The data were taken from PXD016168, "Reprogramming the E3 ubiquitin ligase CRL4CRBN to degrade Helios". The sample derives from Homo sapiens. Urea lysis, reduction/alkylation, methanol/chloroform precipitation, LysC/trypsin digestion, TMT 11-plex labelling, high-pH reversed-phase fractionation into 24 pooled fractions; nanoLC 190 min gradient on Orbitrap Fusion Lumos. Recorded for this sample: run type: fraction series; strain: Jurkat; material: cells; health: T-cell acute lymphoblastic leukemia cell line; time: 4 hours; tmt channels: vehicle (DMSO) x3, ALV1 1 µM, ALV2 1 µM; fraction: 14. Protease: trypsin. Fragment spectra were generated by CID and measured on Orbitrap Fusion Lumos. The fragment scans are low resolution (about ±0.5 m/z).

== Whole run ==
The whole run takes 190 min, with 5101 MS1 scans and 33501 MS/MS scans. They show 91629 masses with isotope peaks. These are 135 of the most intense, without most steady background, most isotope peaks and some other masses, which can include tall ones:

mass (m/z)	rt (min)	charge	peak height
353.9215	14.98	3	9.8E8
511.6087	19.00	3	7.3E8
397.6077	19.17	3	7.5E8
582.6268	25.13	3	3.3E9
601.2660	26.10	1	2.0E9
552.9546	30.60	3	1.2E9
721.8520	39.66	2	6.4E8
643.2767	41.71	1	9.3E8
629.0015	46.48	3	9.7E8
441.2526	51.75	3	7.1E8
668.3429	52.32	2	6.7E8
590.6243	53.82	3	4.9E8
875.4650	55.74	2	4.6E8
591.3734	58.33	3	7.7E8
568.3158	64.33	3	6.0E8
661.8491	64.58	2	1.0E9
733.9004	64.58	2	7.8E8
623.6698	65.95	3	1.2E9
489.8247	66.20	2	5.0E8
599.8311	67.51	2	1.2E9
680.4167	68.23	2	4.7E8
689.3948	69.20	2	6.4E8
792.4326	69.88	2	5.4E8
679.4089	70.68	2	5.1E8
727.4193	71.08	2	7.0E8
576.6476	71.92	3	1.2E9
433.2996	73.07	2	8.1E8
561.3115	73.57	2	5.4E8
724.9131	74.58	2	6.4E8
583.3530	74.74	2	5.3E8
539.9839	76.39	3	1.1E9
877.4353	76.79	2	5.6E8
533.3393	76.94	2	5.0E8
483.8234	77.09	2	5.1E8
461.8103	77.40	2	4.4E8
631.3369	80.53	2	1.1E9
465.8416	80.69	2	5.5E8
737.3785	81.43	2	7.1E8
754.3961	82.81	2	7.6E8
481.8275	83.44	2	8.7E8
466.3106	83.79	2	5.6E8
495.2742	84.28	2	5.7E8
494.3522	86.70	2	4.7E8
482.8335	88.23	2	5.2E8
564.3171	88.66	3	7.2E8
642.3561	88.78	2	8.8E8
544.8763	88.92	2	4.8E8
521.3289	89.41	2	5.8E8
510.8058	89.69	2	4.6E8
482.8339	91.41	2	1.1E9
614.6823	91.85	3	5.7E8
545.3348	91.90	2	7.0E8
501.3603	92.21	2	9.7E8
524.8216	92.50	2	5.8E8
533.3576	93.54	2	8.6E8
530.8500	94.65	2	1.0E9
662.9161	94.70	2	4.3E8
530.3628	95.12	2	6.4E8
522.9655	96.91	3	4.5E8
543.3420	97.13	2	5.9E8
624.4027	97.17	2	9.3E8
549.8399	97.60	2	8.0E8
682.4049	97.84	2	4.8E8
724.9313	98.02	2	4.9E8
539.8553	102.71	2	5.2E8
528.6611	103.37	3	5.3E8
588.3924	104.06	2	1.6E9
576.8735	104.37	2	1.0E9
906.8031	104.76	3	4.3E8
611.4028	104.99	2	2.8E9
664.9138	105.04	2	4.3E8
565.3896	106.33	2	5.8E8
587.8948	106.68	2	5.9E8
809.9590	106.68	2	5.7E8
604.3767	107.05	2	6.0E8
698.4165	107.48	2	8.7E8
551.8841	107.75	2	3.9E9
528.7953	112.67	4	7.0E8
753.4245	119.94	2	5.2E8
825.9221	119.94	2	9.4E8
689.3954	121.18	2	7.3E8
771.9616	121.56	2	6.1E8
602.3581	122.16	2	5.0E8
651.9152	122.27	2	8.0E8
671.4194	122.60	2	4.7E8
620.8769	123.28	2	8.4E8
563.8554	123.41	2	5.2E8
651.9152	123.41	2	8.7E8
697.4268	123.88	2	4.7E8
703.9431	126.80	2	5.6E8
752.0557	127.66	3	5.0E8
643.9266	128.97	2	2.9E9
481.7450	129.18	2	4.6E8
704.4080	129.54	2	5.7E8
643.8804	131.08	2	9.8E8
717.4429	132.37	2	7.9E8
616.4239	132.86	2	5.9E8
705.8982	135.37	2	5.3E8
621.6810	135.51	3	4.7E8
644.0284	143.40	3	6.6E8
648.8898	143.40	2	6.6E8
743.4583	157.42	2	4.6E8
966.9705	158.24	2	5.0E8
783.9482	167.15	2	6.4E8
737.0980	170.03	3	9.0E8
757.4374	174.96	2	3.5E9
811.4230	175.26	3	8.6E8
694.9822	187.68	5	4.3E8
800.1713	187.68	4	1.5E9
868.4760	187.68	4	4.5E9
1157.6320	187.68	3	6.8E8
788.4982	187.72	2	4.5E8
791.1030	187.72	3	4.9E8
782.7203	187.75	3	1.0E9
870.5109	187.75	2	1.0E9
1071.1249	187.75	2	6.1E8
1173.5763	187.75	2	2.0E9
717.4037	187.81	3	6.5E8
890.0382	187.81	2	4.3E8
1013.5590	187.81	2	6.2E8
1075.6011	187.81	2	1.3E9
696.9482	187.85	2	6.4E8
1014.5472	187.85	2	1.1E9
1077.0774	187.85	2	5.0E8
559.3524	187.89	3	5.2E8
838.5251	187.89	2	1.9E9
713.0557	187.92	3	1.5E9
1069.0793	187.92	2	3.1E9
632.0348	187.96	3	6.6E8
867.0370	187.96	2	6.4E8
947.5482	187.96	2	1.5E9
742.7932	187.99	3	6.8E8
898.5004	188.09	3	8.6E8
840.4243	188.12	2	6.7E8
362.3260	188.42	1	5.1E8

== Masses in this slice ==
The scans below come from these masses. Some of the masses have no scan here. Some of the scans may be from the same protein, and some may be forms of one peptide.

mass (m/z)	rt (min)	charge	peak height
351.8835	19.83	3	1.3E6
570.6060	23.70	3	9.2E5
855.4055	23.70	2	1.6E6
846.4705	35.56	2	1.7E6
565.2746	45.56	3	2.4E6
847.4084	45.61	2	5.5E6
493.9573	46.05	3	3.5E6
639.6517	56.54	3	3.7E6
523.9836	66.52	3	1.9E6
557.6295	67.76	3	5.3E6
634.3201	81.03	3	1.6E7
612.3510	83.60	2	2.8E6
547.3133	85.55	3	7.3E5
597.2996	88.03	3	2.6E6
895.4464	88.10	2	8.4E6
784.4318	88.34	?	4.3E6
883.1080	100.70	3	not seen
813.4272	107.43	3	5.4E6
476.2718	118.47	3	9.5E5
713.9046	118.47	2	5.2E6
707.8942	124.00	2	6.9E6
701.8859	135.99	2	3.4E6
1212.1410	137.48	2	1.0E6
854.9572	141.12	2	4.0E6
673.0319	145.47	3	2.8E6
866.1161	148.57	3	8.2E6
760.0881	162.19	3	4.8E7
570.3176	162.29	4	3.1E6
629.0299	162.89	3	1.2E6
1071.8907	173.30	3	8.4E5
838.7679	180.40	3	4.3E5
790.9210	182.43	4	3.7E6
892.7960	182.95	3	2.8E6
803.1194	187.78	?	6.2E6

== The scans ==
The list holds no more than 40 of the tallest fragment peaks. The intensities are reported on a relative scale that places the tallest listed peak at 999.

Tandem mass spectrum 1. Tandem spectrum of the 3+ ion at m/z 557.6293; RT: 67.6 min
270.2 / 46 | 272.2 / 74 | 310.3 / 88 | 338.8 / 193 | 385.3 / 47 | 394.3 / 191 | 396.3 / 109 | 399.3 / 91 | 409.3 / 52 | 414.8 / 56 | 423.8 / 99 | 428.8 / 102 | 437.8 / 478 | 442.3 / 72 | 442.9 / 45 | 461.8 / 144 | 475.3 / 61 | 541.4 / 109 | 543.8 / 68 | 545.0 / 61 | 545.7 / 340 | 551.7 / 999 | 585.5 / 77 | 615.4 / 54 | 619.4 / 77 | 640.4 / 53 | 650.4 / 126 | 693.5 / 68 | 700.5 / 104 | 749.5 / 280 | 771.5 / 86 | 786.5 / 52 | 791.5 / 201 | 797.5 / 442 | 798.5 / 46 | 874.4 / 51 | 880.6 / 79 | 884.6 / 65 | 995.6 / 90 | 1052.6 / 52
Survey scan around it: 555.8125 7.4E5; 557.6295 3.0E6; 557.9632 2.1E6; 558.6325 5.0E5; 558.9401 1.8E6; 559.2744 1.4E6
Ion assignments: 551.7 = precursor-H2O+++ | 437.8 = b6++ | 797.5 = y7 | 394.3 = b5++ | 650.4 = b4 | 700.5 = y6 | 428.8 = y11+++ or b6-H2O++ | 399.3 = y7++ | 585.5 = y5 | 543.8 = b8++ | 884.6 = y8 | 874.4 = b6 | 385.3 = y3 | 270.2 = y2-H2O | 798.5 = y7 13C | 442.9 = y8++
Proposed peptides:
* (+229.16)-ASFDHSPDSLPLR | secure, 99%
Protein: Lysine-specific histone demethylase 2 (KDM1B, Q8NB78)

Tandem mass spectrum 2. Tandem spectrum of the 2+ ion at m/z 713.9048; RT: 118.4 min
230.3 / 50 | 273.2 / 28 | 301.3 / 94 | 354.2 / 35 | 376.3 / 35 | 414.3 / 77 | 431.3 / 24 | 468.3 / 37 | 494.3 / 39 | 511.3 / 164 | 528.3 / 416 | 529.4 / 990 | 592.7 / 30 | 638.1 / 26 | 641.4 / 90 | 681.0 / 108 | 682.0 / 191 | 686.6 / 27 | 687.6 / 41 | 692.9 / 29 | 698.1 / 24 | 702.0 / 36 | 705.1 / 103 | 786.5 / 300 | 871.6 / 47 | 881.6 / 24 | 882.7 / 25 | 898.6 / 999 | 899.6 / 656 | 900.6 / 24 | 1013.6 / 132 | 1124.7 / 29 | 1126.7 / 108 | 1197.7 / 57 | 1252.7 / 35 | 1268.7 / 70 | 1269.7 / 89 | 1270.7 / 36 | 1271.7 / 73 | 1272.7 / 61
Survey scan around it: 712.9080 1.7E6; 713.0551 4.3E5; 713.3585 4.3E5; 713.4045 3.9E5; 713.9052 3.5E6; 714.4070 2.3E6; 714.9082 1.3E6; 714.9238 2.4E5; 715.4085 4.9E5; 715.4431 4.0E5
Ion assignments: 898.6 = y7 | 529.4 = b3 | 528.3 = y4 | 786.5 = b5 | 511.3 = b3-H2O or y4-NH3 | 1013.6 = y8 | 1126.7 = y9 | 705.1 = precursor-H2O++ | 301.3 = b1 | 641.4 = y5 | 414.3 = b2 | 871.6 = a6 | 687.6 = a4 | 1252.7 = b9 | 1124.7 = b8 | 273.2 = a1 | 431.3 = y3
Proposed peptides:
* (+229.16)-ALDWAIPQQR | secure, 99%
Protein: BCL-6 corepressor (BCOR, Q6W2J9)

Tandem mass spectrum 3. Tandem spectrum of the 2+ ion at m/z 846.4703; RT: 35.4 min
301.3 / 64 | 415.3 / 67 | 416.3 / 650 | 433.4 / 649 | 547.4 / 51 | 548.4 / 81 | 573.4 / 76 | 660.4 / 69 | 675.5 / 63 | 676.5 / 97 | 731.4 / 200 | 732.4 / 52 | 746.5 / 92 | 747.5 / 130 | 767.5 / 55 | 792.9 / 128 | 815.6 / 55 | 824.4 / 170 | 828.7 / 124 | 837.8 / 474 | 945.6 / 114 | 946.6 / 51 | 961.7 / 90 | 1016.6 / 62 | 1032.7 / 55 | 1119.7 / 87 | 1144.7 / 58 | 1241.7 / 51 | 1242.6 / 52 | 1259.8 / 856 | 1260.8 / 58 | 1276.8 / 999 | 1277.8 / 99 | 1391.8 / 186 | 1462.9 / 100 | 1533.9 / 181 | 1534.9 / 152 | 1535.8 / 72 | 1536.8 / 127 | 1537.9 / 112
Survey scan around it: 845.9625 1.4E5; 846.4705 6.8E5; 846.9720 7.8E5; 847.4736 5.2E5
Ion assignments: 1259.8 = b11 | 433.4 = y2 | 837.8 = precursor-H2O++ | 731.4 = b6 | 1391.8 = y12 | 747.5 = y5 | 945.6 = b8 | 1277.8 = y11 | 676.5 = y4 | 961.7 = y7 | 1119.7 = y9 | 548.4 = y3 | 573.4 = b4 | 660.4 = b5 | 415.3 = b2 | 301.3 = b1 | 1016.6 = b9 | 1144.7 = b10 | 1032.7 = y8 | 732.4 = b6 13C | 1242.6 = b11-NH3 | 946.6 = b8 13C | 1241.7 = b11-H2O
Proposed peptides:
* (+229.16)-ANGTSALTAQN(+0.98)GK(+229.16) | secure, 99%
Protein: Nucleolar and coiled-body phosphoprotein 1 (NOLC1, Q14978)

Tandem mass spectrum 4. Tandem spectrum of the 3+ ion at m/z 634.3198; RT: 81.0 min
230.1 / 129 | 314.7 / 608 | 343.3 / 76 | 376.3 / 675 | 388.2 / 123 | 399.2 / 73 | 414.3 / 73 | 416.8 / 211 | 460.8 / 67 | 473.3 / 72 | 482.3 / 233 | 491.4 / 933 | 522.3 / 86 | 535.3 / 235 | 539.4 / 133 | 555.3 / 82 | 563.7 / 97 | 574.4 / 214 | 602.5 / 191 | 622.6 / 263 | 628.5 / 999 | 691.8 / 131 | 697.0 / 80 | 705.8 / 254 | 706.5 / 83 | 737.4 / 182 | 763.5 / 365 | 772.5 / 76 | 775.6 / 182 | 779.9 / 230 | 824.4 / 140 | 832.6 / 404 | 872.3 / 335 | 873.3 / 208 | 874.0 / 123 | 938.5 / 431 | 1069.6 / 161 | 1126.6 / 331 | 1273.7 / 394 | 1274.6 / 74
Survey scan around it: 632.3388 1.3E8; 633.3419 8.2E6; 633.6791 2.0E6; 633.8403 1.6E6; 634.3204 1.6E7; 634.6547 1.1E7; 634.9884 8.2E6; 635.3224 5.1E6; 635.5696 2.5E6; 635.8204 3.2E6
Ion assignments: 628.5 = y3 | 491.4 = y2 | 376.3 = y1 | 314.7 = y3++ | 938.5 = b6 | 832.6 = y5 | 1273.7 = b9 | 763.5 = b11++ | 1126.6 = b8 | 705.8 = b10++ | 535.3 = b7++ | 482.3 = y6++ | 779.9 = y11++ | 574.4 = b3 | 416.8 = y5++ | 737.4 = b4 | 775.6 = y4 | 1069.6 = b7 | 824.4 = b5 | 539.4 = y7++ | 388.2 = y4++ | 563.7 = b8++ | 697.0 = b10-H2O++ | 343.3 = b1 | 1274.6 = b9 13C | 414.3 = b2 | 460.8 = b6-H2O++
Proposed peptides:
* (+229.16)-IAC(+57.02)YSNMGFHDK(+229.16) | secure, 99%
Protein: Zinc finger CCCH domain-containing protein 7A (ZC3H7A, Q8IWR0)

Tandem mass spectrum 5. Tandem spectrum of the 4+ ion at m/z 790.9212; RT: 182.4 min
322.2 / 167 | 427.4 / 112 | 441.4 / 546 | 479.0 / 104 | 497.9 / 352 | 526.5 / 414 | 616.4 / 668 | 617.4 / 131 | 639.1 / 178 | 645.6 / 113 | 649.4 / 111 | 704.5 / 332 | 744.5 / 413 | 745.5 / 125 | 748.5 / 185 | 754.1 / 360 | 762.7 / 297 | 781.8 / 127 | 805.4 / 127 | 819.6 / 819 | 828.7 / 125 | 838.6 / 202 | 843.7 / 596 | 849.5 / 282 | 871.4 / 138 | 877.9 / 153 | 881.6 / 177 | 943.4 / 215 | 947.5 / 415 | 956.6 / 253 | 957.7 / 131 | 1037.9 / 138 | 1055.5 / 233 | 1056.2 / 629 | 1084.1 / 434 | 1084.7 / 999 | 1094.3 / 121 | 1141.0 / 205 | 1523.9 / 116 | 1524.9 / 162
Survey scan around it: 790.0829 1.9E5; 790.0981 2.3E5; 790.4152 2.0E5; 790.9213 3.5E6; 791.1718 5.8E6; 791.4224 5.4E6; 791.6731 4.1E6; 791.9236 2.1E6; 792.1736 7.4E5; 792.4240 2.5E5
Ion assignments: 819.6 = b14++ or y7 | 616.4 = b4 | 441.4 = b6++ | 1084.1 = y21++ | 947.5 = b26+++ | 526.5 = b8++ | 744.5 = b5 | 754.1 = b13++ | 497.9 = b7++ | 704.5 = b12++ or y20+++ | 762.7 = y14++ | 849.5 = y24+++ | 956.6 = y8 | 1055.5 = y20++ | 943.4 = y17++ | 1141.0 = y22++ | 838.6 = b23+++ | 748.5 = y6 | 639.1 = b11++ | 881.6 = b6 | 322.2 = y2 | 877.9 = y16++ | 871.4 = b24+++ | 957.7 = y8 13C | 617.4 = b4 13C | 781.8 = b21+++ | 805.4 = b22+++ | 745.5 = b5 13C | 1094.3 = b20-H2O++ | 1523.9 = y14 | 649.4 = y5 | 479.0 = y8++
Proposed peptides:
* (+229.16)-TAVDQHLGPGAMVMPQAASLHAVVVEFR | secure, 99%
Protein: Protein arginine N-methyltransferase 7 (PRMT7, Q9NVM4)

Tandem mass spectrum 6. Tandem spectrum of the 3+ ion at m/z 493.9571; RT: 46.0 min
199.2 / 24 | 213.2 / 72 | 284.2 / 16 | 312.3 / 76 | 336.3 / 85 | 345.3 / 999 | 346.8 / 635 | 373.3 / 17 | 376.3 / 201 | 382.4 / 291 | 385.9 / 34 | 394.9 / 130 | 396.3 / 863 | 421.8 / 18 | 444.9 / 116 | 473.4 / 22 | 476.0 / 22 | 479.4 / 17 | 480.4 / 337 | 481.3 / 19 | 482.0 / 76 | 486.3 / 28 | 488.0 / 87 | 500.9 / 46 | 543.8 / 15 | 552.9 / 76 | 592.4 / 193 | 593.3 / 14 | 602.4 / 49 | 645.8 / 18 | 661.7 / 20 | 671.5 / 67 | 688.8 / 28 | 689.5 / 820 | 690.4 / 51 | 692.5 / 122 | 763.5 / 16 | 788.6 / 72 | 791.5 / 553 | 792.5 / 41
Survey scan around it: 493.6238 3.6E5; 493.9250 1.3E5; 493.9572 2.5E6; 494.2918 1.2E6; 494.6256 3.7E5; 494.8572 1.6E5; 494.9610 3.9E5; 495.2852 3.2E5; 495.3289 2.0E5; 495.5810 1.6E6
Ion assignments: 345.3 = y4++ | 396.3 = b5++ | 689.5 = y4 | 346.8 = b4++ | 791.5 = b5 | 480.4 = b2 | 376.3 = y1 | 592.4 = y3 | 394.9 = y5++ | 692.5 = b4 | 444.9 = b6++ | 488.0 = precursor-H2O+++ | 336.3 = y4-H2O++ | 552.9 = b8++ | 788.6 = y5 | 671.5 = y4-H2O | 690.4 = y4 13C | 500.9 = y7++ | 792.5 = b5 13C | 385.9 = y5-H2O++ | 486.3 = b7-H2O++ | 473.4 = y2-H2O | 481.3 = b2 13C | 593.3 = y3 13C
Proposed peptides:
* (+229.16)-LHPDVPTDK(+229.16) | secure, 99%
Protein: BCL-6 corepressor (BCOR, Q6W2J9)

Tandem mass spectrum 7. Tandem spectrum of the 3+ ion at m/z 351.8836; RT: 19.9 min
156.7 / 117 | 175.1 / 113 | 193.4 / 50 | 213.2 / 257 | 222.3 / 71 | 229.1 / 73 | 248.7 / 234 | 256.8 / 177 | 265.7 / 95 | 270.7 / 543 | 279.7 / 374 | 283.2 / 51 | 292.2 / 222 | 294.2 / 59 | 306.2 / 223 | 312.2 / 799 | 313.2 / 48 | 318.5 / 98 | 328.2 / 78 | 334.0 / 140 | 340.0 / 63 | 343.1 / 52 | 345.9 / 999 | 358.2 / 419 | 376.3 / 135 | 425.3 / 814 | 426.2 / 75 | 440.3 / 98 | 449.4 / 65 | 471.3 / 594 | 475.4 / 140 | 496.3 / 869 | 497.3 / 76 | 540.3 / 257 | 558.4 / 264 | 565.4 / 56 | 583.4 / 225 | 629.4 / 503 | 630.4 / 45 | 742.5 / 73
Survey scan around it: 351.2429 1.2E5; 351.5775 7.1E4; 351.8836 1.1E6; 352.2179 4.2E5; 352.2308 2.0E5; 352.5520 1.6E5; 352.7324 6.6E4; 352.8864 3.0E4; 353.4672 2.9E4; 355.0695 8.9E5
Ion assignments: 345.9 = precursor-H2O+++ | 496.3 = y4 | 425.3 = y3 | 312.2 = y2 | 471.3 = b2 | 629.4 = b4 | 358.2 = b1 | 279.7 = b3++ | 558.4 = b3 | 213.2 = y3++ | 540.3 = b3-H2O | 248.7 = y4++ | 583.4 = y5 | 306.2 = b4-H2O++ | 292.2 = y5++ | 156.7 = y2++ | 175.1 = y1 | 440.3 = b6++ | 497.3 = y4 13C | 426.2 = y3 13C | 742.5 = b5 | 294.2 = y2-H2O | 565.4 = y5-H2O | 283.2 = y5-H2O++ | 630.4 = b4 13C
Proposed peptides:
* (+229.16)-QLSALHR | secure, 99%
Protein: Large ribosomal subunit protein eL15 (RPL15, P61313)

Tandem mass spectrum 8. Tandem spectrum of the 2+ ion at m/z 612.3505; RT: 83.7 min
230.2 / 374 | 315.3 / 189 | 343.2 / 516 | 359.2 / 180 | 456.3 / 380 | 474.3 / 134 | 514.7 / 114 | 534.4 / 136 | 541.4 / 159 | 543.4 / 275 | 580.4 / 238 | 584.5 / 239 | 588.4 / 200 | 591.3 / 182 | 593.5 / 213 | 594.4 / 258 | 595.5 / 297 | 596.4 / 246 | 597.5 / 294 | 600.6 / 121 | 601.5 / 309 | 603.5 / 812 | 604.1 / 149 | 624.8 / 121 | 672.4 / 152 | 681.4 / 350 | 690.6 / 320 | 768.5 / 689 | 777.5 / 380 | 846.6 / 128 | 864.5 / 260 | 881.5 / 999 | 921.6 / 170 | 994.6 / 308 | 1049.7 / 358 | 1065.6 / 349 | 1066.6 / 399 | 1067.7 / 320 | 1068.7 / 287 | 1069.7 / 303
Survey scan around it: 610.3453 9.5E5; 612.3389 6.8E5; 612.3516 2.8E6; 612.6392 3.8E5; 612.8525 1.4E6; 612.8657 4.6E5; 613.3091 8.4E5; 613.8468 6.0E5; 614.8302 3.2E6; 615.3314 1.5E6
Ion assignments: 881.5 = y8 | 603.5 = precursor-H2O++ | 768.5 = y7 | 343.2 = b1 | 456.3 = b2 | 777.5 = b5 | 1049.7 = b8 | 681.4 = y6 | 690.6 = b4 | 543.4 = b3 | 864.5 = b6 or y8-NH3 | 315.3 = a1 | 921.6 = b7 | 672.4 = b4-H2O | 534.4 = y5 | 846.6 = b6-H2O
Proposed peptides:
* (+229.16)-LLSFSSGQR | secure, 99%
Protein: Leucine-rich repeat-containing protein 28 (LRRC28, Q86X40)

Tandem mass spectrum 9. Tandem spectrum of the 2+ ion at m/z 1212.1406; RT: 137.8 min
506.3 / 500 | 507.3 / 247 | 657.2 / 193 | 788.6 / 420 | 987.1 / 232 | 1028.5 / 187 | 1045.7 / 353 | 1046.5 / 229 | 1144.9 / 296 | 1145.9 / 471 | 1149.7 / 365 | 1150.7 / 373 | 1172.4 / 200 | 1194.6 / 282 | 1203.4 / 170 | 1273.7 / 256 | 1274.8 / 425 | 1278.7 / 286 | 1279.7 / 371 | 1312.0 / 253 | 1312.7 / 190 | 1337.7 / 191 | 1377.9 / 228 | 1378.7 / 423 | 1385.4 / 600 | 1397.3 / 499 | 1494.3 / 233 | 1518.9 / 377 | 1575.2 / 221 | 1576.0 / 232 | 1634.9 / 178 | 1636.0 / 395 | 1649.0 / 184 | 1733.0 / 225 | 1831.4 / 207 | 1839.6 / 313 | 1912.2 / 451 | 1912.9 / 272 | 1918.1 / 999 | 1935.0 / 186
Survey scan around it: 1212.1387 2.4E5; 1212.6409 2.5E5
Ion assignments: 506.3 = b2 | 788.6 = y5 | 1149.7 = b8 | 1045.7 = y7 | 1144.9 = y8 | 1278.7 = b9 | 1273.7 = y9 | 1046.5 = y7 13C | 1377.9 = b10 | 1733.0 = y13 | 1634.9 = b12
Proposed peptides:
* (+229.16)-FEPSSQMIEVQEGQNLK(+229.16) isolated at M+1 | probable, 90%
Protein: BOS complex subunit NOMO1 (NOMO1, Q15155) (or a close relative)

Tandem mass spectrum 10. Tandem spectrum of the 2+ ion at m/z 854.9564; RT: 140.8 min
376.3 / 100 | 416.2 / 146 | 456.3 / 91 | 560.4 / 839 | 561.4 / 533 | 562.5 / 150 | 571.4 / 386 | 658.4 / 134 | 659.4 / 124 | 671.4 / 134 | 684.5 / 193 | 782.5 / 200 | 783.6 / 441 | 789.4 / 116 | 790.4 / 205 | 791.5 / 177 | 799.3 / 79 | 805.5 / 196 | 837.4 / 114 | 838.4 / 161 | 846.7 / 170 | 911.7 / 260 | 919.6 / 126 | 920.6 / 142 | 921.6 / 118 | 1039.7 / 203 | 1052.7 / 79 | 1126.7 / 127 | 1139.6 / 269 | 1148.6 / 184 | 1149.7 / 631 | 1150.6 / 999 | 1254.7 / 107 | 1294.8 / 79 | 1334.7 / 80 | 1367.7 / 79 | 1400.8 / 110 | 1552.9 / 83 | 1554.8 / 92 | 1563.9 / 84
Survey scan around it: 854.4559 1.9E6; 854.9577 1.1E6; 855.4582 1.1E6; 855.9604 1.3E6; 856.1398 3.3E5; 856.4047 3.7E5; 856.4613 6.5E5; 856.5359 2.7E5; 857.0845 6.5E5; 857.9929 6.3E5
Ion assignments: -
Proposed peptides: unidentified

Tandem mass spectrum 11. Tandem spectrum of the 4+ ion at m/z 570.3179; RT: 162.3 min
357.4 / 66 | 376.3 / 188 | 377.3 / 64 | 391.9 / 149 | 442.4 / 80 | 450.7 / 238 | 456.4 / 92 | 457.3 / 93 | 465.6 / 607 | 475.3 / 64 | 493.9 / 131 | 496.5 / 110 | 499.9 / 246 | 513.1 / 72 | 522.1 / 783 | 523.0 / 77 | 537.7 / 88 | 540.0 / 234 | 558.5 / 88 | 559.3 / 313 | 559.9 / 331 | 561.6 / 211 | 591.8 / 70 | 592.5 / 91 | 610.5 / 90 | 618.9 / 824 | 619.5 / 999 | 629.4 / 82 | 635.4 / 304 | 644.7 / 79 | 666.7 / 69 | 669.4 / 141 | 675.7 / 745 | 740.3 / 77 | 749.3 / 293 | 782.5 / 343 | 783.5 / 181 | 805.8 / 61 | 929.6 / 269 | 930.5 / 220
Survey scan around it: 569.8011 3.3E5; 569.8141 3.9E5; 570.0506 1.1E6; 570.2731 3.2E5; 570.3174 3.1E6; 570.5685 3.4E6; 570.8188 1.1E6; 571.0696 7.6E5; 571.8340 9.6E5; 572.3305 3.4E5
Ion assignments: 618.9 = y9++ | 675.7 = y10++ | 782.5 = b5 | 635.4 = b10-H2O++ | 749.3 = y11++ | 929.6 = b6 | 499.9 = y11+++ | 450.7 = y10+++ | 540.0 = y7++ | 376.3 = y1 | 391.9 = b5++ | 669.4 = b4 | 496.5 = y6++ | 457.3 = b2 | 558.5 = y3-H2O | 537.7 = y12+++ | 644.7 = b10++ | 591.8 = b9-H2O++ | 357.4 = y4++ | 475.3 = y2 | 377.3 = y1 13C | 805.8 = y12++
Proposed peptides:
* (+229.16)-LNPDLFITGSYDHTVK(+229.16) | secure, 99%
Protein: U3 small nucleolar RNA-associated protein 15 homolog (UTP15, Q8TED0)

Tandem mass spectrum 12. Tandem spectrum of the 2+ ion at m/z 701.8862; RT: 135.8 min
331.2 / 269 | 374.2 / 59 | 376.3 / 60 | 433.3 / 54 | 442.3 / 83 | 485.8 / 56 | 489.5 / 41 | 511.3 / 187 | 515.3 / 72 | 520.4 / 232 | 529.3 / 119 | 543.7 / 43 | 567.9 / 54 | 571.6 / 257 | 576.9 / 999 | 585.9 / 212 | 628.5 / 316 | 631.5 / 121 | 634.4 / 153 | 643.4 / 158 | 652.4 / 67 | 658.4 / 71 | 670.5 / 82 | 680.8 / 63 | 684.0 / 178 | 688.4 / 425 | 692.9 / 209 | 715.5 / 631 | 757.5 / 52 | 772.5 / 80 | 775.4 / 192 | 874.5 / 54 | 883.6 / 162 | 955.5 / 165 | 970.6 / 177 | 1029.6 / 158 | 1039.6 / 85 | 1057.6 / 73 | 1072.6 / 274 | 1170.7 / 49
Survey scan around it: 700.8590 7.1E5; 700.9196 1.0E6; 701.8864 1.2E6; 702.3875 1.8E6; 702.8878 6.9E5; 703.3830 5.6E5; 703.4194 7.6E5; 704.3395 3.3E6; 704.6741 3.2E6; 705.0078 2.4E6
Ion assignments: 715.5 = b5 | 688.4 = y7 | 628.5 = b4 | 1072.6 = y11 | 331.2 = b1 | 520.4 = y5 | 692.9 = precursor-H2O++ | 775.4 = y8 | 970.6 = b8 | 883.6 = b7 | 1029.6 = a9 | 1039.6 = b9-H2O | 670.5 = y7-H2O | 1057.6 = b9 | 515.3 = b3 | 433.3 = y4 | 757.5 = y8-H2O | 1170.7 = b10
Proposed peptides:
* (+229.16)-TPSLSPASSLDV | secure, 99%
Protein: Echinoderm microtubule-associated protein-like 3 (EML3, Q32P44)

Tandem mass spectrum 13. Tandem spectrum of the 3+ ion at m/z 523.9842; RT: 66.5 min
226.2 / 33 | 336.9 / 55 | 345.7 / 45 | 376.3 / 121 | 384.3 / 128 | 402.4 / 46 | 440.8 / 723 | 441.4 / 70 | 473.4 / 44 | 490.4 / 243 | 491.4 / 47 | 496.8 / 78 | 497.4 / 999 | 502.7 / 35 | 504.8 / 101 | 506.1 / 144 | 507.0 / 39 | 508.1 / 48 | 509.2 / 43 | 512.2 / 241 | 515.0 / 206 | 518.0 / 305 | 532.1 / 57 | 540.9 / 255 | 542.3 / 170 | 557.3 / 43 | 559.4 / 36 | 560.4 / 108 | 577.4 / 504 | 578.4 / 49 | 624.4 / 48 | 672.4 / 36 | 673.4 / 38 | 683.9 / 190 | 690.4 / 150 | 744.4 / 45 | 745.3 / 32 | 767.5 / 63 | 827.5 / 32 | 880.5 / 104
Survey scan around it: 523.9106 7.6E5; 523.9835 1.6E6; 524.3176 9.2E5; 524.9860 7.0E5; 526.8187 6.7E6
Ion assignments: 497.4 = b7++ | 440.8 = b6++ | 577.4 = y3 | 518.0 = precursor-H2O+++ | 540.9 = b8++ | 490.4 = y2 | 515.0 = y7++ | 542.3 = b3 | 690.4 = y4 | 506.1 = y7-H2O++ | 384.3 = b5++ | 376.3 = y1 | 560.4 = y3-NH3 | 880.5 = b6 | 767.5 = b5 | 578.4 = y3 13C | 491.4 = y2 13C | 402.4 = y5++ | 345.7 = y4++ | 473.4 = y2-NH3 | 673.4 = y4-NH3 | 672.4 = y4-H2O | 559.4 = y3-H2O
Proposed peptides:
* (+229.16)-SPQPQLLSNK(+229.16) | secure, 99%
Protein: Leucine--tRNA ligase, mitochondrial (LARS2, Q15031)

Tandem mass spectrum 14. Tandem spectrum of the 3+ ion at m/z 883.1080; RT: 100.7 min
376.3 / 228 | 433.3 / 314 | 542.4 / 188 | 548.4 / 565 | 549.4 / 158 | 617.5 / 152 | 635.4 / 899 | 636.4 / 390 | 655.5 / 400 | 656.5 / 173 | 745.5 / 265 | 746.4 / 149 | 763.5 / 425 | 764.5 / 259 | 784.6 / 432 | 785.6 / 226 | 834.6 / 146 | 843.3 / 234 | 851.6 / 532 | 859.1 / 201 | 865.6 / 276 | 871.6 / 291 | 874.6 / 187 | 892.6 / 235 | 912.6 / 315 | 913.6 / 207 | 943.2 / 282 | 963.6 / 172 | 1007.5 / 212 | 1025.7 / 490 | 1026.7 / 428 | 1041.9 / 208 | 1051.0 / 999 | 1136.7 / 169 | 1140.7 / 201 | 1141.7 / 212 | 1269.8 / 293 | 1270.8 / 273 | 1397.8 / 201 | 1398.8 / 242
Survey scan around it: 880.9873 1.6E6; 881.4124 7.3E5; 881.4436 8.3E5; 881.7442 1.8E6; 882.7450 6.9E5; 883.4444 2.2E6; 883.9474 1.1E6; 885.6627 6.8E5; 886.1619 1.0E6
Ion assignments: 635.4 = y4 | 548.4 = y3 | 1025.7 = b7 | 784.6 = b5 | 763.5 = y5 | 655.5 = b4 | 636.4 = y4 13C | 912.6 = b6 | 433.3 = y2 | 1269.8 = b9 | 943.2 = b15++ | 1270.8 = b9 13C | 745.5 = y5-H2O or y12-H2O++ | 764.5 = y5 13C | 892.6 = y6 | 843.3 = b13++ | 376.3 = y1 | 913.6 = b6 13C | 1140.7 = b8 | 1397.8 = b10 | 542.4 = b3 | 874.6 = y6-H2O | 656.5 = b4 13C | 963.6 = y7 | 1136.7 = b19++ or y19-H2O++ | 549.4 = y3 13C
Proposed peptides:
* (+229.16)-QLALEQLDEQDGDAEQSN(+0.98)GK(+229.16) | probable, 95%
Protein: Ubiquitin carboxyl-terminal hydrolase 48 (USP48, Q86UV5)

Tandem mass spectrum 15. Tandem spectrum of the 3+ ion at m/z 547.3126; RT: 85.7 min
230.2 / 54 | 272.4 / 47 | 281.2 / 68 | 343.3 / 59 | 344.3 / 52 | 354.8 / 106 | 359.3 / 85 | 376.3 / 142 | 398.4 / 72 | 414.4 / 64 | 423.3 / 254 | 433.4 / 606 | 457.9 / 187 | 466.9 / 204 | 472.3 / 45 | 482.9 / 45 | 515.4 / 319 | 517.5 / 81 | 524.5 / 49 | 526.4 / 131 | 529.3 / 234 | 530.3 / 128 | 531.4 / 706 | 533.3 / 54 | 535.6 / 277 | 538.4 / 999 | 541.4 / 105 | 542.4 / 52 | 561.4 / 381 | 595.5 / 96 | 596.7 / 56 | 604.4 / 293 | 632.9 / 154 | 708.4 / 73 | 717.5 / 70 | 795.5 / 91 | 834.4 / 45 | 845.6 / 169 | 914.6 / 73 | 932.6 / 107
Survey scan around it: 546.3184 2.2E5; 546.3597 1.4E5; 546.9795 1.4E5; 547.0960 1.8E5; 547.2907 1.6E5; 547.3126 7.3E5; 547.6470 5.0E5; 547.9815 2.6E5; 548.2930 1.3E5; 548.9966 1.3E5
Ion assignments: 531.4 = b8-H2O++ | 433.4 = y2 | 561.4 = y3 | 604.4 = b4 | 423.3 = b6++ | 466.9 = b7++ | 457.9 = b7-H2O++ | 845.6 = b6 | 632.9 = b10++ | 376.3 = y1 | 932.6 = b7 | 354.8 = y4++ | 541.4 = precursor-H2O+++ | 595.5 = b9-H2O++ | 795.5 = y5 | 359.3 = b5++ or y1-NH3 | 708.4 = y4 | 914.6 = b7-H2O | 398.4 = y5++ | 717.5 = b5 | 281.2 = y3++ | 414.4 = b6-H2O++
Proposed peptides:
* (+229.16)-VAGM(+15.99)LQSFQGK(+229.16) | secure, 99%
Protein: NADH-ubiquinone oxidoreductase 75 kDa subunit, mitochondrial (NDUFS1, P28331)

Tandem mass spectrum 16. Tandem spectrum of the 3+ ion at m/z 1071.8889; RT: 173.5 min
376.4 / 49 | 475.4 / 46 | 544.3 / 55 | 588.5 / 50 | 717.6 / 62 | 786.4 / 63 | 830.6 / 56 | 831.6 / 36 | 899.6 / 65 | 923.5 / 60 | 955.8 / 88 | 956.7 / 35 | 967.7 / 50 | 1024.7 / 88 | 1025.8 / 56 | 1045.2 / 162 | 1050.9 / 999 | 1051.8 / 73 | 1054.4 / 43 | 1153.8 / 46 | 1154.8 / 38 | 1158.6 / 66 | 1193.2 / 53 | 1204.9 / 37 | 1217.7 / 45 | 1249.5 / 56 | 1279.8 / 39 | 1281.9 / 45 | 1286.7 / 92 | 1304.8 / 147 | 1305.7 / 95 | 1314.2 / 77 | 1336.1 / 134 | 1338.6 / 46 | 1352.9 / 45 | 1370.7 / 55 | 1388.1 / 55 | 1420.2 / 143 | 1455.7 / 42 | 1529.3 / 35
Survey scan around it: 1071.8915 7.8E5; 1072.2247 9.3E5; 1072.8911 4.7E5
Ion assignments: 1304.8 = b23-H2O++ or b11 | 1336.1 = y22++ | 1286.7 = b11-H2O | 1024.7 = y7 | 955.8 = y15++ | 899.6 = b7 | 786.4 = b6 | 717.6 = y4 | 1025.8 = y7 13C | 830.6 = y5 | 544.3 = b4 | 967.7 = y6 | 588.5 = y3 | 376.4 = y1 | 1153.8 = y8 | 475.4 = y2 | 1352.9 = y10 | 1281.9 = y9 | 1154.8 = y8 13C
Proposed peptides:
* (+229.16)-AGADIELGC(+57.02)STPLM(+15.99)EAAQEGHLELVK(+229.16) | uncertain, 60%
* (+229.16)-AGADIELGC(+57.02)STPLMEASQEGHLELVK(+229.16) | uncertain, 40%
More than one sequence is compatible with the scan.
Protein: Ankyrin repeat domain-containing protein 17 (ANKRD17, O75179), if the peptide is right

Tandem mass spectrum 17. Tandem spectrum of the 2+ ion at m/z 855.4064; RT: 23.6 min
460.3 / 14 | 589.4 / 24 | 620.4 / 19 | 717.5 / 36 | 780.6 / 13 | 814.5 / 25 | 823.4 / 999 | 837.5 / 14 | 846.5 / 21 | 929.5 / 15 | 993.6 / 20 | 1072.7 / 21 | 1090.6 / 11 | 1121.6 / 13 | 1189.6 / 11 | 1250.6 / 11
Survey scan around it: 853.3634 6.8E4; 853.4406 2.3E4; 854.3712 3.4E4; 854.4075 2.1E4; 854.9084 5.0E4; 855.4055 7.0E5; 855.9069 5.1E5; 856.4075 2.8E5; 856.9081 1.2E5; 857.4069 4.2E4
Ion assignments: 717.5 = b4 | 814.5 = b5 | 589.4 = b3 | 846.5 = precursor-H2O++ | 1072.7 = b7-H2O | 993.6 = y8 | 620.4 = y5 | 460.3 = b2 | 1189.6 = b8 | 1090.6 = b7
Proposed peptides:
* (+229.16)-TEEQPM(+15.99)EVSVC(+57.02)R | probable, 90%
Protein: Condensin-2 complex subunit H2 (NCAPH2, Q6IBW4)

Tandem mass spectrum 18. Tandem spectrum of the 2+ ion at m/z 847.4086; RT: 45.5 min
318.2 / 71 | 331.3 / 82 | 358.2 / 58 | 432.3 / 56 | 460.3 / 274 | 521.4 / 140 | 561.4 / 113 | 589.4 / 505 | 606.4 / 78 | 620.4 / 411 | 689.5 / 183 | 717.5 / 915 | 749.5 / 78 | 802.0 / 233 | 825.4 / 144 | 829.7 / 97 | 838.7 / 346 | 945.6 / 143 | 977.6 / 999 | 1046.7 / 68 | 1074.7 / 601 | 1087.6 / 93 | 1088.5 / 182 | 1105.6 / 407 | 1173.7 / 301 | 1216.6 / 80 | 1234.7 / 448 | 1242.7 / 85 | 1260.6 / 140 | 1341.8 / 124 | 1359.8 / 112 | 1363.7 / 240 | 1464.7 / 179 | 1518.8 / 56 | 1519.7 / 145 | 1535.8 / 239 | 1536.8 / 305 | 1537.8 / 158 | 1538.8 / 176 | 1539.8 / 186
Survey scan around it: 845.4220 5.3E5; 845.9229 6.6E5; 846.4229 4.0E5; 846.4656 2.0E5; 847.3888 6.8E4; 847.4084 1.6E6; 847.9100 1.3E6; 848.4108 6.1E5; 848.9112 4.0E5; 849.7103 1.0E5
Against scan 17, this peptide measures about 16.00 Da lighter. Shared peaks include that scan's b2, b3, b4 and y5. Shifted by that mass: that scan's b7 to 1074.7, b8 to 1173.7, y8 to 977.6.
Ion assignments: 977.6 = y8 | 717.5 = b4 | 1074.7 = b7 | 589.4 = b3 | 1234.7 = y10 | 620.4 = y5 | 1105.6 = y9 | 838.7 = precursor-H2O++ | 1173.7 = b8 | 460.3 = b2 | 1363.7 = y11 | 689.5 = a4 | 1088.5 = y9-NH3 | 1519.7 = b11 | 945.6 = b6 | 521.4 = y4 | 1260.6 = b9 | 1341.8 = b10-H2O | 561.4 = a3 | 1359.8 = b10 | 1087.6 = y9-H2O | 1242.7 = b9-H2O | 331.3 = b1 | 1216.6 = y10-H2O | 749.5 = y6 | 318.2 = y2-NH3 | 1046.7 = a7
Proposed peptides:
* (+229.16)-TEEQPMEVSVC(+57.02)R | secure, 99%
Protein: Condensin-2 complex subunit H2 (NCAPH2, Q6IBW4)

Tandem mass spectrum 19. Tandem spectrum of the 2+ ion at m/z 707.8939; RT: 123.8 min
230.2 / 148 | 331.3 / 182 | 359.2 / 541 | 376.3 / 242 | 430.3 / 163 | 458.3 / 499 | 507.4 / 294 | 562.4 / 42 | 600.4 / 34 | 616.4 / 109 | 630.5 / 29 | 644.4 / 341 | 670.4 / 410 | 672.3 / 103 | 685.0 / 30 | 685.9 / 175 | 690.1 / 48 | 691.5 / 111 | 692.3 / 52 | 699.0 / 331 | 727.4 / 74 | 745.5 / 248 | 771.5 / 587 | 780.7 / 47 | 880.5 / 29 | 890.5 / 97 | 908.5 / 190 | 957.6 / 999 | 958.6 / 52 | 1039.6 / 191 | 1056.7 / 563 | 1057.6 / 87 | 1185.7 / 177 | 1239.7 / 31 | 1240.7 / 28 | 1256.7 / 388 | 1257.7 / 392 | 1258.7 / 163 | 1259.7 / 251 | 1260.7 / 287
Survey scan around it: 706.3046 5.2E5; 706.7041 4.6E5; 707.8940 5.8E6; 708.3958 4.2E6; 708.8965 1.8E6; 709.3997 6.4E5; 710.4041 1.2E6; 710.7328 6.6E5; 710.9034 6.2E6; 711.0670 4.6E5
Ion assignments: 957.6 = y5 | 771.5 = y4 | 1056.7 = y6 | 359.2 = b1 | 458.3 = b2 | 670.4 = y3 | 644.4 = b3 | 699.0 = precursor-H2O++ | 507.4 = y2 | 745.5 = b4 | 376.3 = y1 | 1039.6 = b6 | 908.5 = b5 | 331.3 = a1 | 430.3 = a2 | 616.4 = a3 | 890.5 = b5-H2O | 1057.6 = y6 13C | 727.4 = b4-H2O | 958.6 = y5 13C | 880.5 = a5
Proposed peptides:
* (+229.16)-EVWTYMK(+229.16) | secure, 99%
Protein: Zinc finger CCCH domain-containing protein 7A (ZC3H7A, Q8IWR0)

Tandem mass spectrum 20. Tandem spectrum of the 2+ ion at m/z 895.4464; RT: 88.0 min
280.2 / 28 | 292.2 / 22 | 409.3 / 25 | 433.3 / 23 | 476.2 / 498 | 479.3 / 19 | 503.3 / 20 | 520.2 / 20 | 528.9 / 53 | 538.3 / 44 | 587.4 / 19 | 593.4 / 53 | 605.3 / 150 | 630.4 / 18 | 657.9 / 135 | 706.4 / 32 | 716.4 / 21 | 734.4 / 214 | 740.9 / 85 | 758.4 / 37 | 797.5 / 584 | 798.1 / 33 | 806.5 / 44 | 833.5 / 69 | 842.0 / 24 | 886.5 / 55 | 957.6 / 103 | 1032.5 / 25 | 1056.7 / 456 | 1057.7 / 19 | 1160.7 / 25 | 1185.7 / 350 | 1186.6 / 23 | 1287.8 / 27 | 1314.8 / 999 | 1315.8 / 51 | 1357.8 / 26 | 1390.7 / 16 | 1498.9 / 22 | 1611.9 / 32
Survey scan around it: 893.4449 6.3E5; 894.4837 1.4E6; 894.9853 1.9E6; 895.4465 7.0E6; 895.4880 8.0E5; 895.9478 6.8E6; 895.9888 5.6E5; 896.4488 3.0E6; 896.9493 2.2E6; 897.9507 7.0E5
Ion assignments: 1314.8 = b11 | 476.2 = y4 | 1056.7 = b9 | 1185.7 = b10 | 734.4 = y6 | 605.3 = y5 | 957.6 = b8 | 833.5 = y7 | 1315.8 = b11 13C | 758.4 = b6 | 1611.9 = b14 | 1160.7 = y11 | 1032.5 = y9 | 1186.6 = b10 13C | 292.2 = y2 | 1498.9 = b13 | 716.4 = y6-H2O | 587.4 = y5-H2O | 1057.7 = b9 13C | 630.4 = b4 | 1390.7 = y13
Proposed peptides:
* (+229.16)-AVTEGAQAVEEPSIC(+57.02) | secure, 99%
Protein: NADH-ubiquinone oxidoreductase 75 kDa subunit, mitochondrial (NDUFS1, P28331)

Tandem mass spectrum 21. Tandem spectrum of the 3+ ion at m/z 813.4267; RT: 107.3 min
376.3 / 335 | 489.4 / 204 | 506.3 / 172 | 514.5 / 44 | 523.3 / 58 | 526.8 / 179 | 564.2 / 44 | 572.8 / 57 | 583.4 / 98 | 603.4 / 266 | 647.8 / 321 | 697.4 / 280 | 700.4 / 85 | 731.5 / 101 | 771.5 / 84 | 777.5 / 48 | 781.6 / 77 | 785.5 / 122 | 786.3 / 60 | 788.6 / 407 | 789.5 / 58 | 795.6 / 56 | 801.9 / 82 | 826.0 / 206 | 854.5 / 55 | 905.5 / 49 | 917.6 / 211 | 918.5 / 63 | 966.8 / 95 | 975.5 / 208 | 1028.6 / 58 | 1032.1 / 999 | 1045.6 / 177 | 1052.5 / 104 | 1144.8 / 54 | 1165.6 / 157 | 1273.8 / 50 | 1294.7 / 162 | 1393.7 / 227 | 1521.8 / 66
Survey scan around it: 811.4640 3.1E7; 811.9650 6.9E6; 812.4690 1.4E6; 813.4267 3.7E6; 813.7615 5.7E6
Ion assignments: 788.6 = y5 | 376.3 = y1 | 647.8 = b9++ | 697.4 = b10++ | 603.4 = y3 | 1393.7 = b10 | 917.6 = y6 | 975.5 = b15++ | 826.0 = b12++ | 489.4 = y2 | 526.8 = b7++ | 1045.6 = y7 | 506.3 = b2 | 1294.7 = b9 | 1165.6 = b8 | 1052.5 = b7 | 731.5 = y4 | 583.4 = b8++ | 966.8 = y15++ or b15-H2O++ | 771.5 = y5-NH3 | 1521.8 = b11 | 789.5 = y5 13C | 523.3 = y7++ | 1028.6 = y7-NH3 | 572.8 = y8++ | 854.5 = b13++ | 1144.8 = y8 | 1273.8 = y9 | 905.5 = b6 | 777.5 = b5
Proposed peptides:
* (+229.16)-FEPSSQM(+15.99)IEVQEGQNLK(+229.16) | secure, 99%
Protein: BOS complex subunit NOMO1 (NOMO1, Q15155) (or a close relative)

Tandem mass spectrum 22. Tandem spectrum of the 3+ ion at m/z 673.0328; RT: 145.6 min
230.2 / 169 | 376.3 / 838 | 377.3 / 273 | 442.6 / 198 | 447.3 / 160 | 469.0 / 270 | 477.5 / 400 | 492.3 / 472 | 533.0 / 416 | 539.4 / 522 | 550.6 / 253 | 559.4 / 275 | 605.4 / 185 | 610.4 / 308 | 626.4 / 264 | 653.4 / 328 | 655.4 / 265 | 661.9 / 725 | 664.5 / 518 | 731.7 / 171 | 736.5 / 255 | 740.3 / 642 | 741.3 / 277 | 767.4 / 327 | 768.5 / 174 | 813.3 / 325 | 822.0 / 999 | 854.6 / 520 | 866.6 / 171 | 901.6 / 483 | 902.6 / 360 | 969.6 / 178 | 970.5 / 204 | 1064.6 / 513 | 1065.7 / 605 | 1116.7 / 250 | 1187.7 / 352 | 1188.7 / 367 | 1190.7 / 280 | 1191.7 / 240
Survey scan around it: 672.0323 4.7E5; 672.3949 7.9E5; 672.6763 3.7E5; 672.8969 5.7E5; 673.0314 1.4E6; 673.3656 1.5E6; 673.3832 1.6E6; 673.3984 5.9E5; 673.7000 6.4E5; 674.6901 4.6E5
Ion assignments: 376.3 = y1 | 740.3 = b10++ | 539.4 = y2 | 1064.6 = b7 | 901.6 = b6 | 533.0 = b7++ | 477.5 = y5++ | 653.4 = y3 | 767.4 = y4 | 377.3 = y1 13C | 1116.7 = y6 | 768.5 = y4 13C
Proposed peptides:
* (+229.16)-ITQDTLYWNNYK(+229.16) | secure, 99%
Protein: U3 small nucleolar RNA-associated protein 15 homolog (UTP15, Q8TED0)

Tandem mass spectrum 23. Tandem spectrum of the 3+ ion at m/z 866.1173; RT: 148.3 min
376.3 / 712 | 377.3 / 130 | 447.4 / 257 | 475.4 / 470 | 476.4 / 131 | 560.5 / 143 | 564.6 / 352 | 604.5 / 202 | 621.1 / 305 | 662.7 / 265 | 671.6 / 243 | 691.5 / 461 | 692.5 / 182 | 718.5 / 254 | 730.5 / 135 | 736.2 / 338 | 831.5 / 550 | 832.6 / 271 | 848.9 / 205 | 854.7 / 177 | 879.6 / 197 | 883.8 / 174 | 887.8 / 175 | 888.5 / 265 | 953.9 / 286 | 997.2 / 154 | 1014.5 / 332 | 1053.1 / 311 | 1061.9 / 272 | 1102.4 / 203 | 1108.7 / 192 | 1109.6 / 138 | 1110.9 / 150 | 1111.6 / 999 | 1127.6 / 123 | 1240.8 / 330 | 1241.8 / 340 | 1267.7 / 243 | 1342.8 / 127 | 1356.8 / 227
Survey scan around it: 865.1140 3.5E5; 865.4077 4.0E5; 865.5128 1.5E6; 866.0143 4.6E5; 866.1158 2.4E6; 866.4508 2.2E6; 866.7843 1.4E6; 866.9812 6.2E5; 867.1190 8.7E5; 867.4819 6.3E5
Ion assignments: 376.3 = y1 | 831.5 = b6 | 475.4 = y2 | 691.5 = y4 | 564.6 = b9++ | 1240.8 = b10 | 621.1 = b10++ | 953.9 = b16++ | 832.6 = b6 13C | 662.7 = b11-H2O++ | 671.6 = b11++ | 1356.8 = y10 | 604.5 = y3 | 879.6 = y6 | 1108.7 = y8 | 692.5 = y4 13C | 883.8 = y14++ | 997.2 = b17++ | 1110.9 = b19++ | 730.5 = b5 | 476.4 = y2 13C | 377.3 = y1 13C | 1127.6 = b9
Proposed peptides:
* (+229.16)-DLGSQTPQALTFNDGMSEVK(+229.16) | secure, 99%
Protein: Zinc finger and BTB domain-containing protein 14 (ZBTB14, O43829)

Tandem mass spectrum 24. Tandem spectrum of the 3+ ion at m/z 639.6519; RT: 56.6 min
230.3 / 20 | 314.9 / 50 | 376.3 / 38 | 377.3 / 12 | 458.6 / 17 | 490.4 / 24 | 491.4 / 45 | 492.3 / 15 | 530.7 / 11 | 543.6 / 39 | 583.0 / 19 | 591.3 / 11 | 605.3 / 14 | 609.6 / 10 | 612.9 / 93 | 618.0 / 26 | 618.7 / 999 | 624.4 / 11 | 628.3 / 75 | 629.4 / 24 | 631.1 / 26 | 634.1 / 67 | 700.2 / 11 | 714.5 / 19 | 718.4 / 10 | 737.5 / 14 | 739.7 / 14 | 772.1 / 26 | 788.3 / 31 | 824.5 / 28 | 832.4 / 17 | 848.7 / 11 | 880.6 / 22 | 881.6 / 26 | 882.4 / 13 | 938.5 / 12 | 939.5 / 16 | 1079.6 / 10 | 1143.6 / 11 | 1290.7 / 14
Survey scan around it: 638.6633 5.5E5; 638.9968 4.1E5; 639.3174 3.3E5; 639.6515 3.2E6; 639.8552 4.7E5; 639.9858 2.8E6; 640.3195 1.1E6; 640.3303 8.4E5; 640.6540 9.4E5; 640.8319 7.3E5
Against scan 4, the neutral mass is about 16.00 Da heavier. Shared peaks include scan 4's b5, b6, y1, y2, y3 and y3++. Moved by the same mass, divided by the ion's charge: scan 4's b7++ to 543.6, y6++ to 490.4, y11++ to 788.3.
Ion assignments: 628.3 = y3 | 314.9 = y3++ | 491.4 = y2 | 543.6 = b7++ | 376.3 = y1 | 788.3 = y11++ | 824.5 = b5 | 490.4 = y6++ | 629.4 = y3 13C | 492.3 = y2 13C | 938.5 = b6 | 377.3 = y1 13C
Proposed peptides:
* (+229.16)-IAC(+57.02)YSNM(+15.99)GFHDK(+229.16) | secure, 99%
Protein: Zinc finger CCCH domain-containing protein 7A (ZC3H7A, Q8IWR0)

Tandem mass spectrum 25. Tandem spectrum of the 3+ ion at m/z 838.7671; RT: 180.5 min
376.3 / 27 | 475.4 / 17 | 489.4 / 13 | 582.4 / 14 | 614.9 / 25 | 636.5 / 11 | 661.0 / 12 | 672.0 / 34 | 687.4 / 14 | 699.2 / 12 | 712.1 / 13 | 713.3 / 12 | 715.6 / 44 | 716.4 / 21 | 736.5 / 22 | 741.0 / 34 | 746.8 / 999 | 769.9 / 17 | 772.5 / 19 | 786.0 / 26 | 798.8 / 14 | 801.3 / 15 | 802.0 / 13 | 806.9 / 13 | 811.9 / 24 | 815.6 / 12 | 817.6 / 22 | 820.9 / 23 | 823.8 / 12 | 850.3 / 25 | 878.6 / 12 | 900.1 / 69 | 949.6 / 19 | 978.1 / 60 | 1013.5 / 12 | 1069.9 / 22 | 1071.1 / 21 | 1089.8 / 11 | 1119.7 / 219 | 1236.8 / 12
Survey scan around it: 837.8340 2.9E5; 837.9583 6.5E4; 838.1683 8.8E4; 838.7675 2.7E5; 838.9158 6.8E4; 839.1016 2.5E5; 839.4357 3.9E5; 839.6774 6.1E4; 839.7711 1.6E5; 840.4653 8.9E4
Ion assignments: 746.8 = y17+++ | 1119.7 = y17++ | 900.1 = y13++ | 978.1 = y15++ | 672.0 = y9++ | 786.0 = y11++ | 850.3 = y12++ | 614.9 = y8++ | 1069.9 = b18++ | 736.5 = y10++ | 1071.1 = y16++
Proposed peptides:
* LYPWGVVEVENPEHNDFLK(+229.16) | secure, 99%
Protein: Septin-2 (SEPTIN2, Q15019)

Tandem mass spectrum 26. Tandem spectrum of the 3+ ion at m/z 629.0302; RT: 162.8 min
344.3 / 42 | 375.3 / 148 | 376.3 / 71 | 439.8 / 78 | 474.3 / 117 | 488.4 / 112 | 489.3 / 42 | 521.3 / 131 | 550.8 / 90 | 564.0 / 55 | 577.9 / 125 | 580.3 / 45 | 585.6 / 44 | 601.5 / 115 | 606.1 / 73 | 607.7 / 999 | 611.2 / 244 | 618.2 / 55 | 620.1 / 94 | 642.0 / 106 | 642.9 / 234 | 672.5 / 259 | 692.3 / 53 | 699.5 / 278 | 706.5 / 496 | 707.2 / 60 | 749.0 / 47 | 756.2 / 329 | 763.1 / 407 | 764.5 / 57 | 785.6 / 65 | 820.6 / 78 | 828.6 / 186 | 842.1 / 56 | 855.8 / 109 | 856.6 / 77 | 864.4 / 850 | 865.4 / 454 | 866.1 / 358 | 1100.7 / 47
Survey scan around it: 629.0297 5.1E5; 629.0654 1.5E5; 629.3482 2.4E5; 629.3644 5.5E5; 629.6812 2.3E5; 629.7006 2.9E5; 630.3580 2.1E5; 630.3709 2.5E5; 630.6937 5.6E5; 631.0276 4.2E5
Ion assignments: 706.5 = b8++ | 763.1 = b9++ | 521.3 = b3 or b5++ | 577.9 = b6++ | 474.3 = y3 | 855.8 = b10++ | 642.0 = b7++ | 439.8 = b4++ | 764.5 = y9++ | 344.3 = y2-NH3
Proposed peptides:
* (+229.16)-GAYK(+229.16)YIQELWR | probable, 90%
Protein: Large ribosomal subunit protein eL15 (RPL15, P61313)

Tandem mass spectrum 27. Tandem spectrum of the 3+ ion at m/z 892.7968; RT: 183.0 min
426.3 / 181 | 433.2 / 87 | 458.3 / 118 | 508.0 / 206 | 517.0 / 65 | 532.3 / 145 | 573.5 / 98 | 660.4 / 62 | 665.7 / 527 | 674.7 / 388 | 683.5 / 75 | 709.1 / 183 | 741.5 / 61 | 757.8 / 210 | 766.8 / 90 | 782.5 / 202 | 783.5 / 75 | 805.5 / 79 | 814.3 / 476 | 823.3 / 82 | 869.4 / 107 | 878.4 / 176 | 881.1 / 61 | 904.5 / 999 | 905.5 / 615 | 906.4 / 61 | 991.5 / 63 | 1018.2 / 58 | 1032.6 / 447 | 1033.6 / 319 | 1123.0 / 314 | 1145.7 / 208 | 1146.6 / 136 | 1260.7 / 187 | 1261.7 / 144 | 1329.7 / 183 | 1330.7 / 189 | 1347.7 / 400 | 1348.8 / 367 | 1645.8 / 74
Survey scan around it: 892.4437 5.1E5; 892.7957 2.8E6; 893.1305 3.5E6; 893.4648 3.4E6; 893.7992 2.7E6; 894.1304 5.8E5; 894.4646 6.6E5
Ion assignments: 904.5 = y7 | 905.5 = y7 13C | 665.7 = y11++ | 1032.6 = y8 or b7 | 1347.7 = b10 | 674.7 = b10++ | 1348.8 = b10 13C | 1123.0 = b18++ | 1145.7 = y9 or b8 | 782.5 = b5 | 1330.7 = b10-NH3 | 1260.7 = b9 | 1329.7 = y11 | 709.1 = y12++ | 878.4 = b14-H2O++ or b14-NH3++ | 532.3 = y4 | 1261.7 = b9 13C | 458.3 = b2 | 869.4 = b6 | 573.5 = y9++ or b8++ | 766.8 = y13++ or b12++ | 433.2 = y3 | 823.3 = b13++ or y14++ | 783.5 = b5 13C | 683.5 = b4 | 660.4 = y5
Proposed peptides:
* (+229.16)-EVPQVSYLDSPSLQPFQVEER | secure, 99%
Protein: Zinc finger protein 496 (ZNF496, Q96IT1)

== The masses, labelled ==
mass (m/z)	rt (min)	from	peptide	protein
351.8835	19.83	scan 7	(+229.16)-QLSALHR	RPL15
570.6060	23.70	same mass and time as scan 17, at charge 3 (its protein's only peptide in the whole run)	(+229.16)-TEEQPM(+15.99)EVSVC(+57.02)R	NCAPH2 (rests on one peptide)
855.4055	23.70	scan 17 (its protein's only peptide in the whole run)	(+229.16)-TEEQPM(+15.99)EVSVC(+57.02)R	NCAPH2 (rests on one peptide)
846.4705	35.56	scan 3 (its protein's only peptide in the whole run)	(+229.16)-ANGTSALTAQN(+0.98)GK(+229.16)	NOLC1 (rests on one peptide)
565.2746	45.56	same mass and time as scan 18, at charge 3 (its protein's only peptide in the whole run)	(+229.16)-TEEQPMEVSVC(+57.02)R	NCAPH2 (rests on one peptide)
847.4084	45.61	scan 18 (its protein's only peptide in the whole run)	(+229.16)-TEEQPMEVSVC(+57.02)R	NCAPH2 (rests on one peptide)
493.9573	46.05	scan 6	(+229.16)-LHPDVPTDK(+229.16)	BCOR
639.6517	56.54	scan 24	(+229.16)-IAC(+57.02)YSNM(+15.99)GFHDK(+229.16)	ZC3H7A
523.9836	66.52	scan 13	(+229.16)-SPQPQLLSNK(+229.16)	LARS2
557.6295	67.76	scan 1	(+229.16)-ASFDHSPDSLPLR	KDM1B
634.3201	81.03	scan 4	(+229.16)-IAC(+57.02)YSNMGFHDK(+229.16)	ZC3H7A
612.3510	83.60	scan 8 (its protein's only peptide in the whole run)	(+229.16)-LLSFSSGQR	LRRC28 (rests on one peptide)
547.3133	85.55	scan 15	(+229.16)-VAGM(+15.99)LQSFQGK(+229.16)	NDUFS1
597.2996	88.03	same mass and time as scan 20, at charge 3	(+229.16)-AVTEGAQAVEEPSIC(+57.02)	NDUFS1
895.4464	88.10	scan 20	(+229.16)-AVTEGAQAVEEPSIC(+57.02)	NDUFS1
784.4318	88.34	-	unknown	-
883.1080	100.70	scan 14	(+229.16)-QLALEQLDEQDGDAEQSN(+0.98)GK(+229.16)	USP48
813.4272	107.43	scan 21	(+229.16)-FEPSSQM(+15.99)IEVQEGQNLK(+229.16)	NOMO1 (or a close relative)
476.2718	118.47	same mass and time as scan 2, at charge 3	(+229.16)-ALDWAIPQQR	BCOR
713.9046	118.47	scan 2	(+229.16)-ALDWAIPQQR	BCOR
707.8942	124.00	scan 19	(+229.16)-EVWTYMK(+229.16)	ZC3H7A
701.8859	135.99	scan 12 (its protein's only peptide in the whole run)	(+229.16)-TPSLSPASSLDV	EML3 (rests on one peptide)
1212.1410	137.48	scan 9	(+229.16)-FEPSSQMIEVQEGQNLK(+229.16) isolated at M+1	NOMO1 (or a close relative)
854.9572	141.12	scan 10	unknown	-
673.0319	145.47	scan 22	(+229.16)-ITQDTLYWNNYK(+229.16)	UTP15
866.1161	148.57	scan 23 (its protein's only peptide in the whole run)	(+229.16)-DLGSQTPQALTFNDGMSEVK(+229.16)	ZBTB14 (rests on one peptide)
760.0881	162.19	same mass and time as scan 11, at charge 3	(+229.16)-LNPDLFITGSYDHTVK(+229.16)	UTP15
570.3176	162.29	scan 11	(+229.16)-LNPDLFITGSYDHTVK(+229.16)	UTP15
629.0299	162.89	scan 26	(+229.16)-GAYK(+229.16)YIQELWR	RPL15
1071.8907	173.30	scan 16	(+229.16)-AGADIELGC(+57.02)STPLM(+15.99)EAAQEGHLELVK(+229.16) (uncertain)	ANKRD17, if the peptide is right
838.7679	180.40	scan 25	LYPWGVVEVENPEHNDFLK(+229.16)	SEPTIN2
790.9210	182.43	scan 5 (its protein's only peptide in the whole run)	(+229.16)-TAVDQHLGPGAMVMPQAASLHAVVVEFR	PRMT7 (rests on one peptide)
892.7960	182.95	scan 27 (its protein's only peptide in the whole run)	(+229.16)-EVPQVSYLDSPSLQPFQVEER	ZNF496 (rests on one peptide)
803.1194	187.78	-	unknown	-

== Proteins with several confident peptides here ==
- Scans 2 and 6: 2 peptides of BCL-6 corepressor (BCOR, Q6W2J9). These scans cover residues 531-540 and 775-783 of its 1755 residues.
- Scans 4, 19 and 24: 2 peptides of Zinc finger CCCH domain-containing protein 7A (ZC3H7A, Q8IWR0). These scans cover residues 96-107 and 800-806 of its 971 residues.
- Scans 7 and 26: 2 peptides of Large ribosomal subunit protein eL15 (RPL15, P61313). These scans cover residues 2-12 and 32-38 of its 204 residues.
- Scans 11 and 22: 2 peptides of U3 small nucleolar RNA-associated protein 15 homolog (UTP15, Q8TED0). These scans cover residues 19-30 and 175-190 of its 518 residues.
- Scans 15 and 20: 2 peptides of NADH-ubiquinone oxidoreductase 75 kDa subunit, mitochondrial (NDUFS1, P28331). These scans cover residues 326-336 and 713-727 of its 727 residues.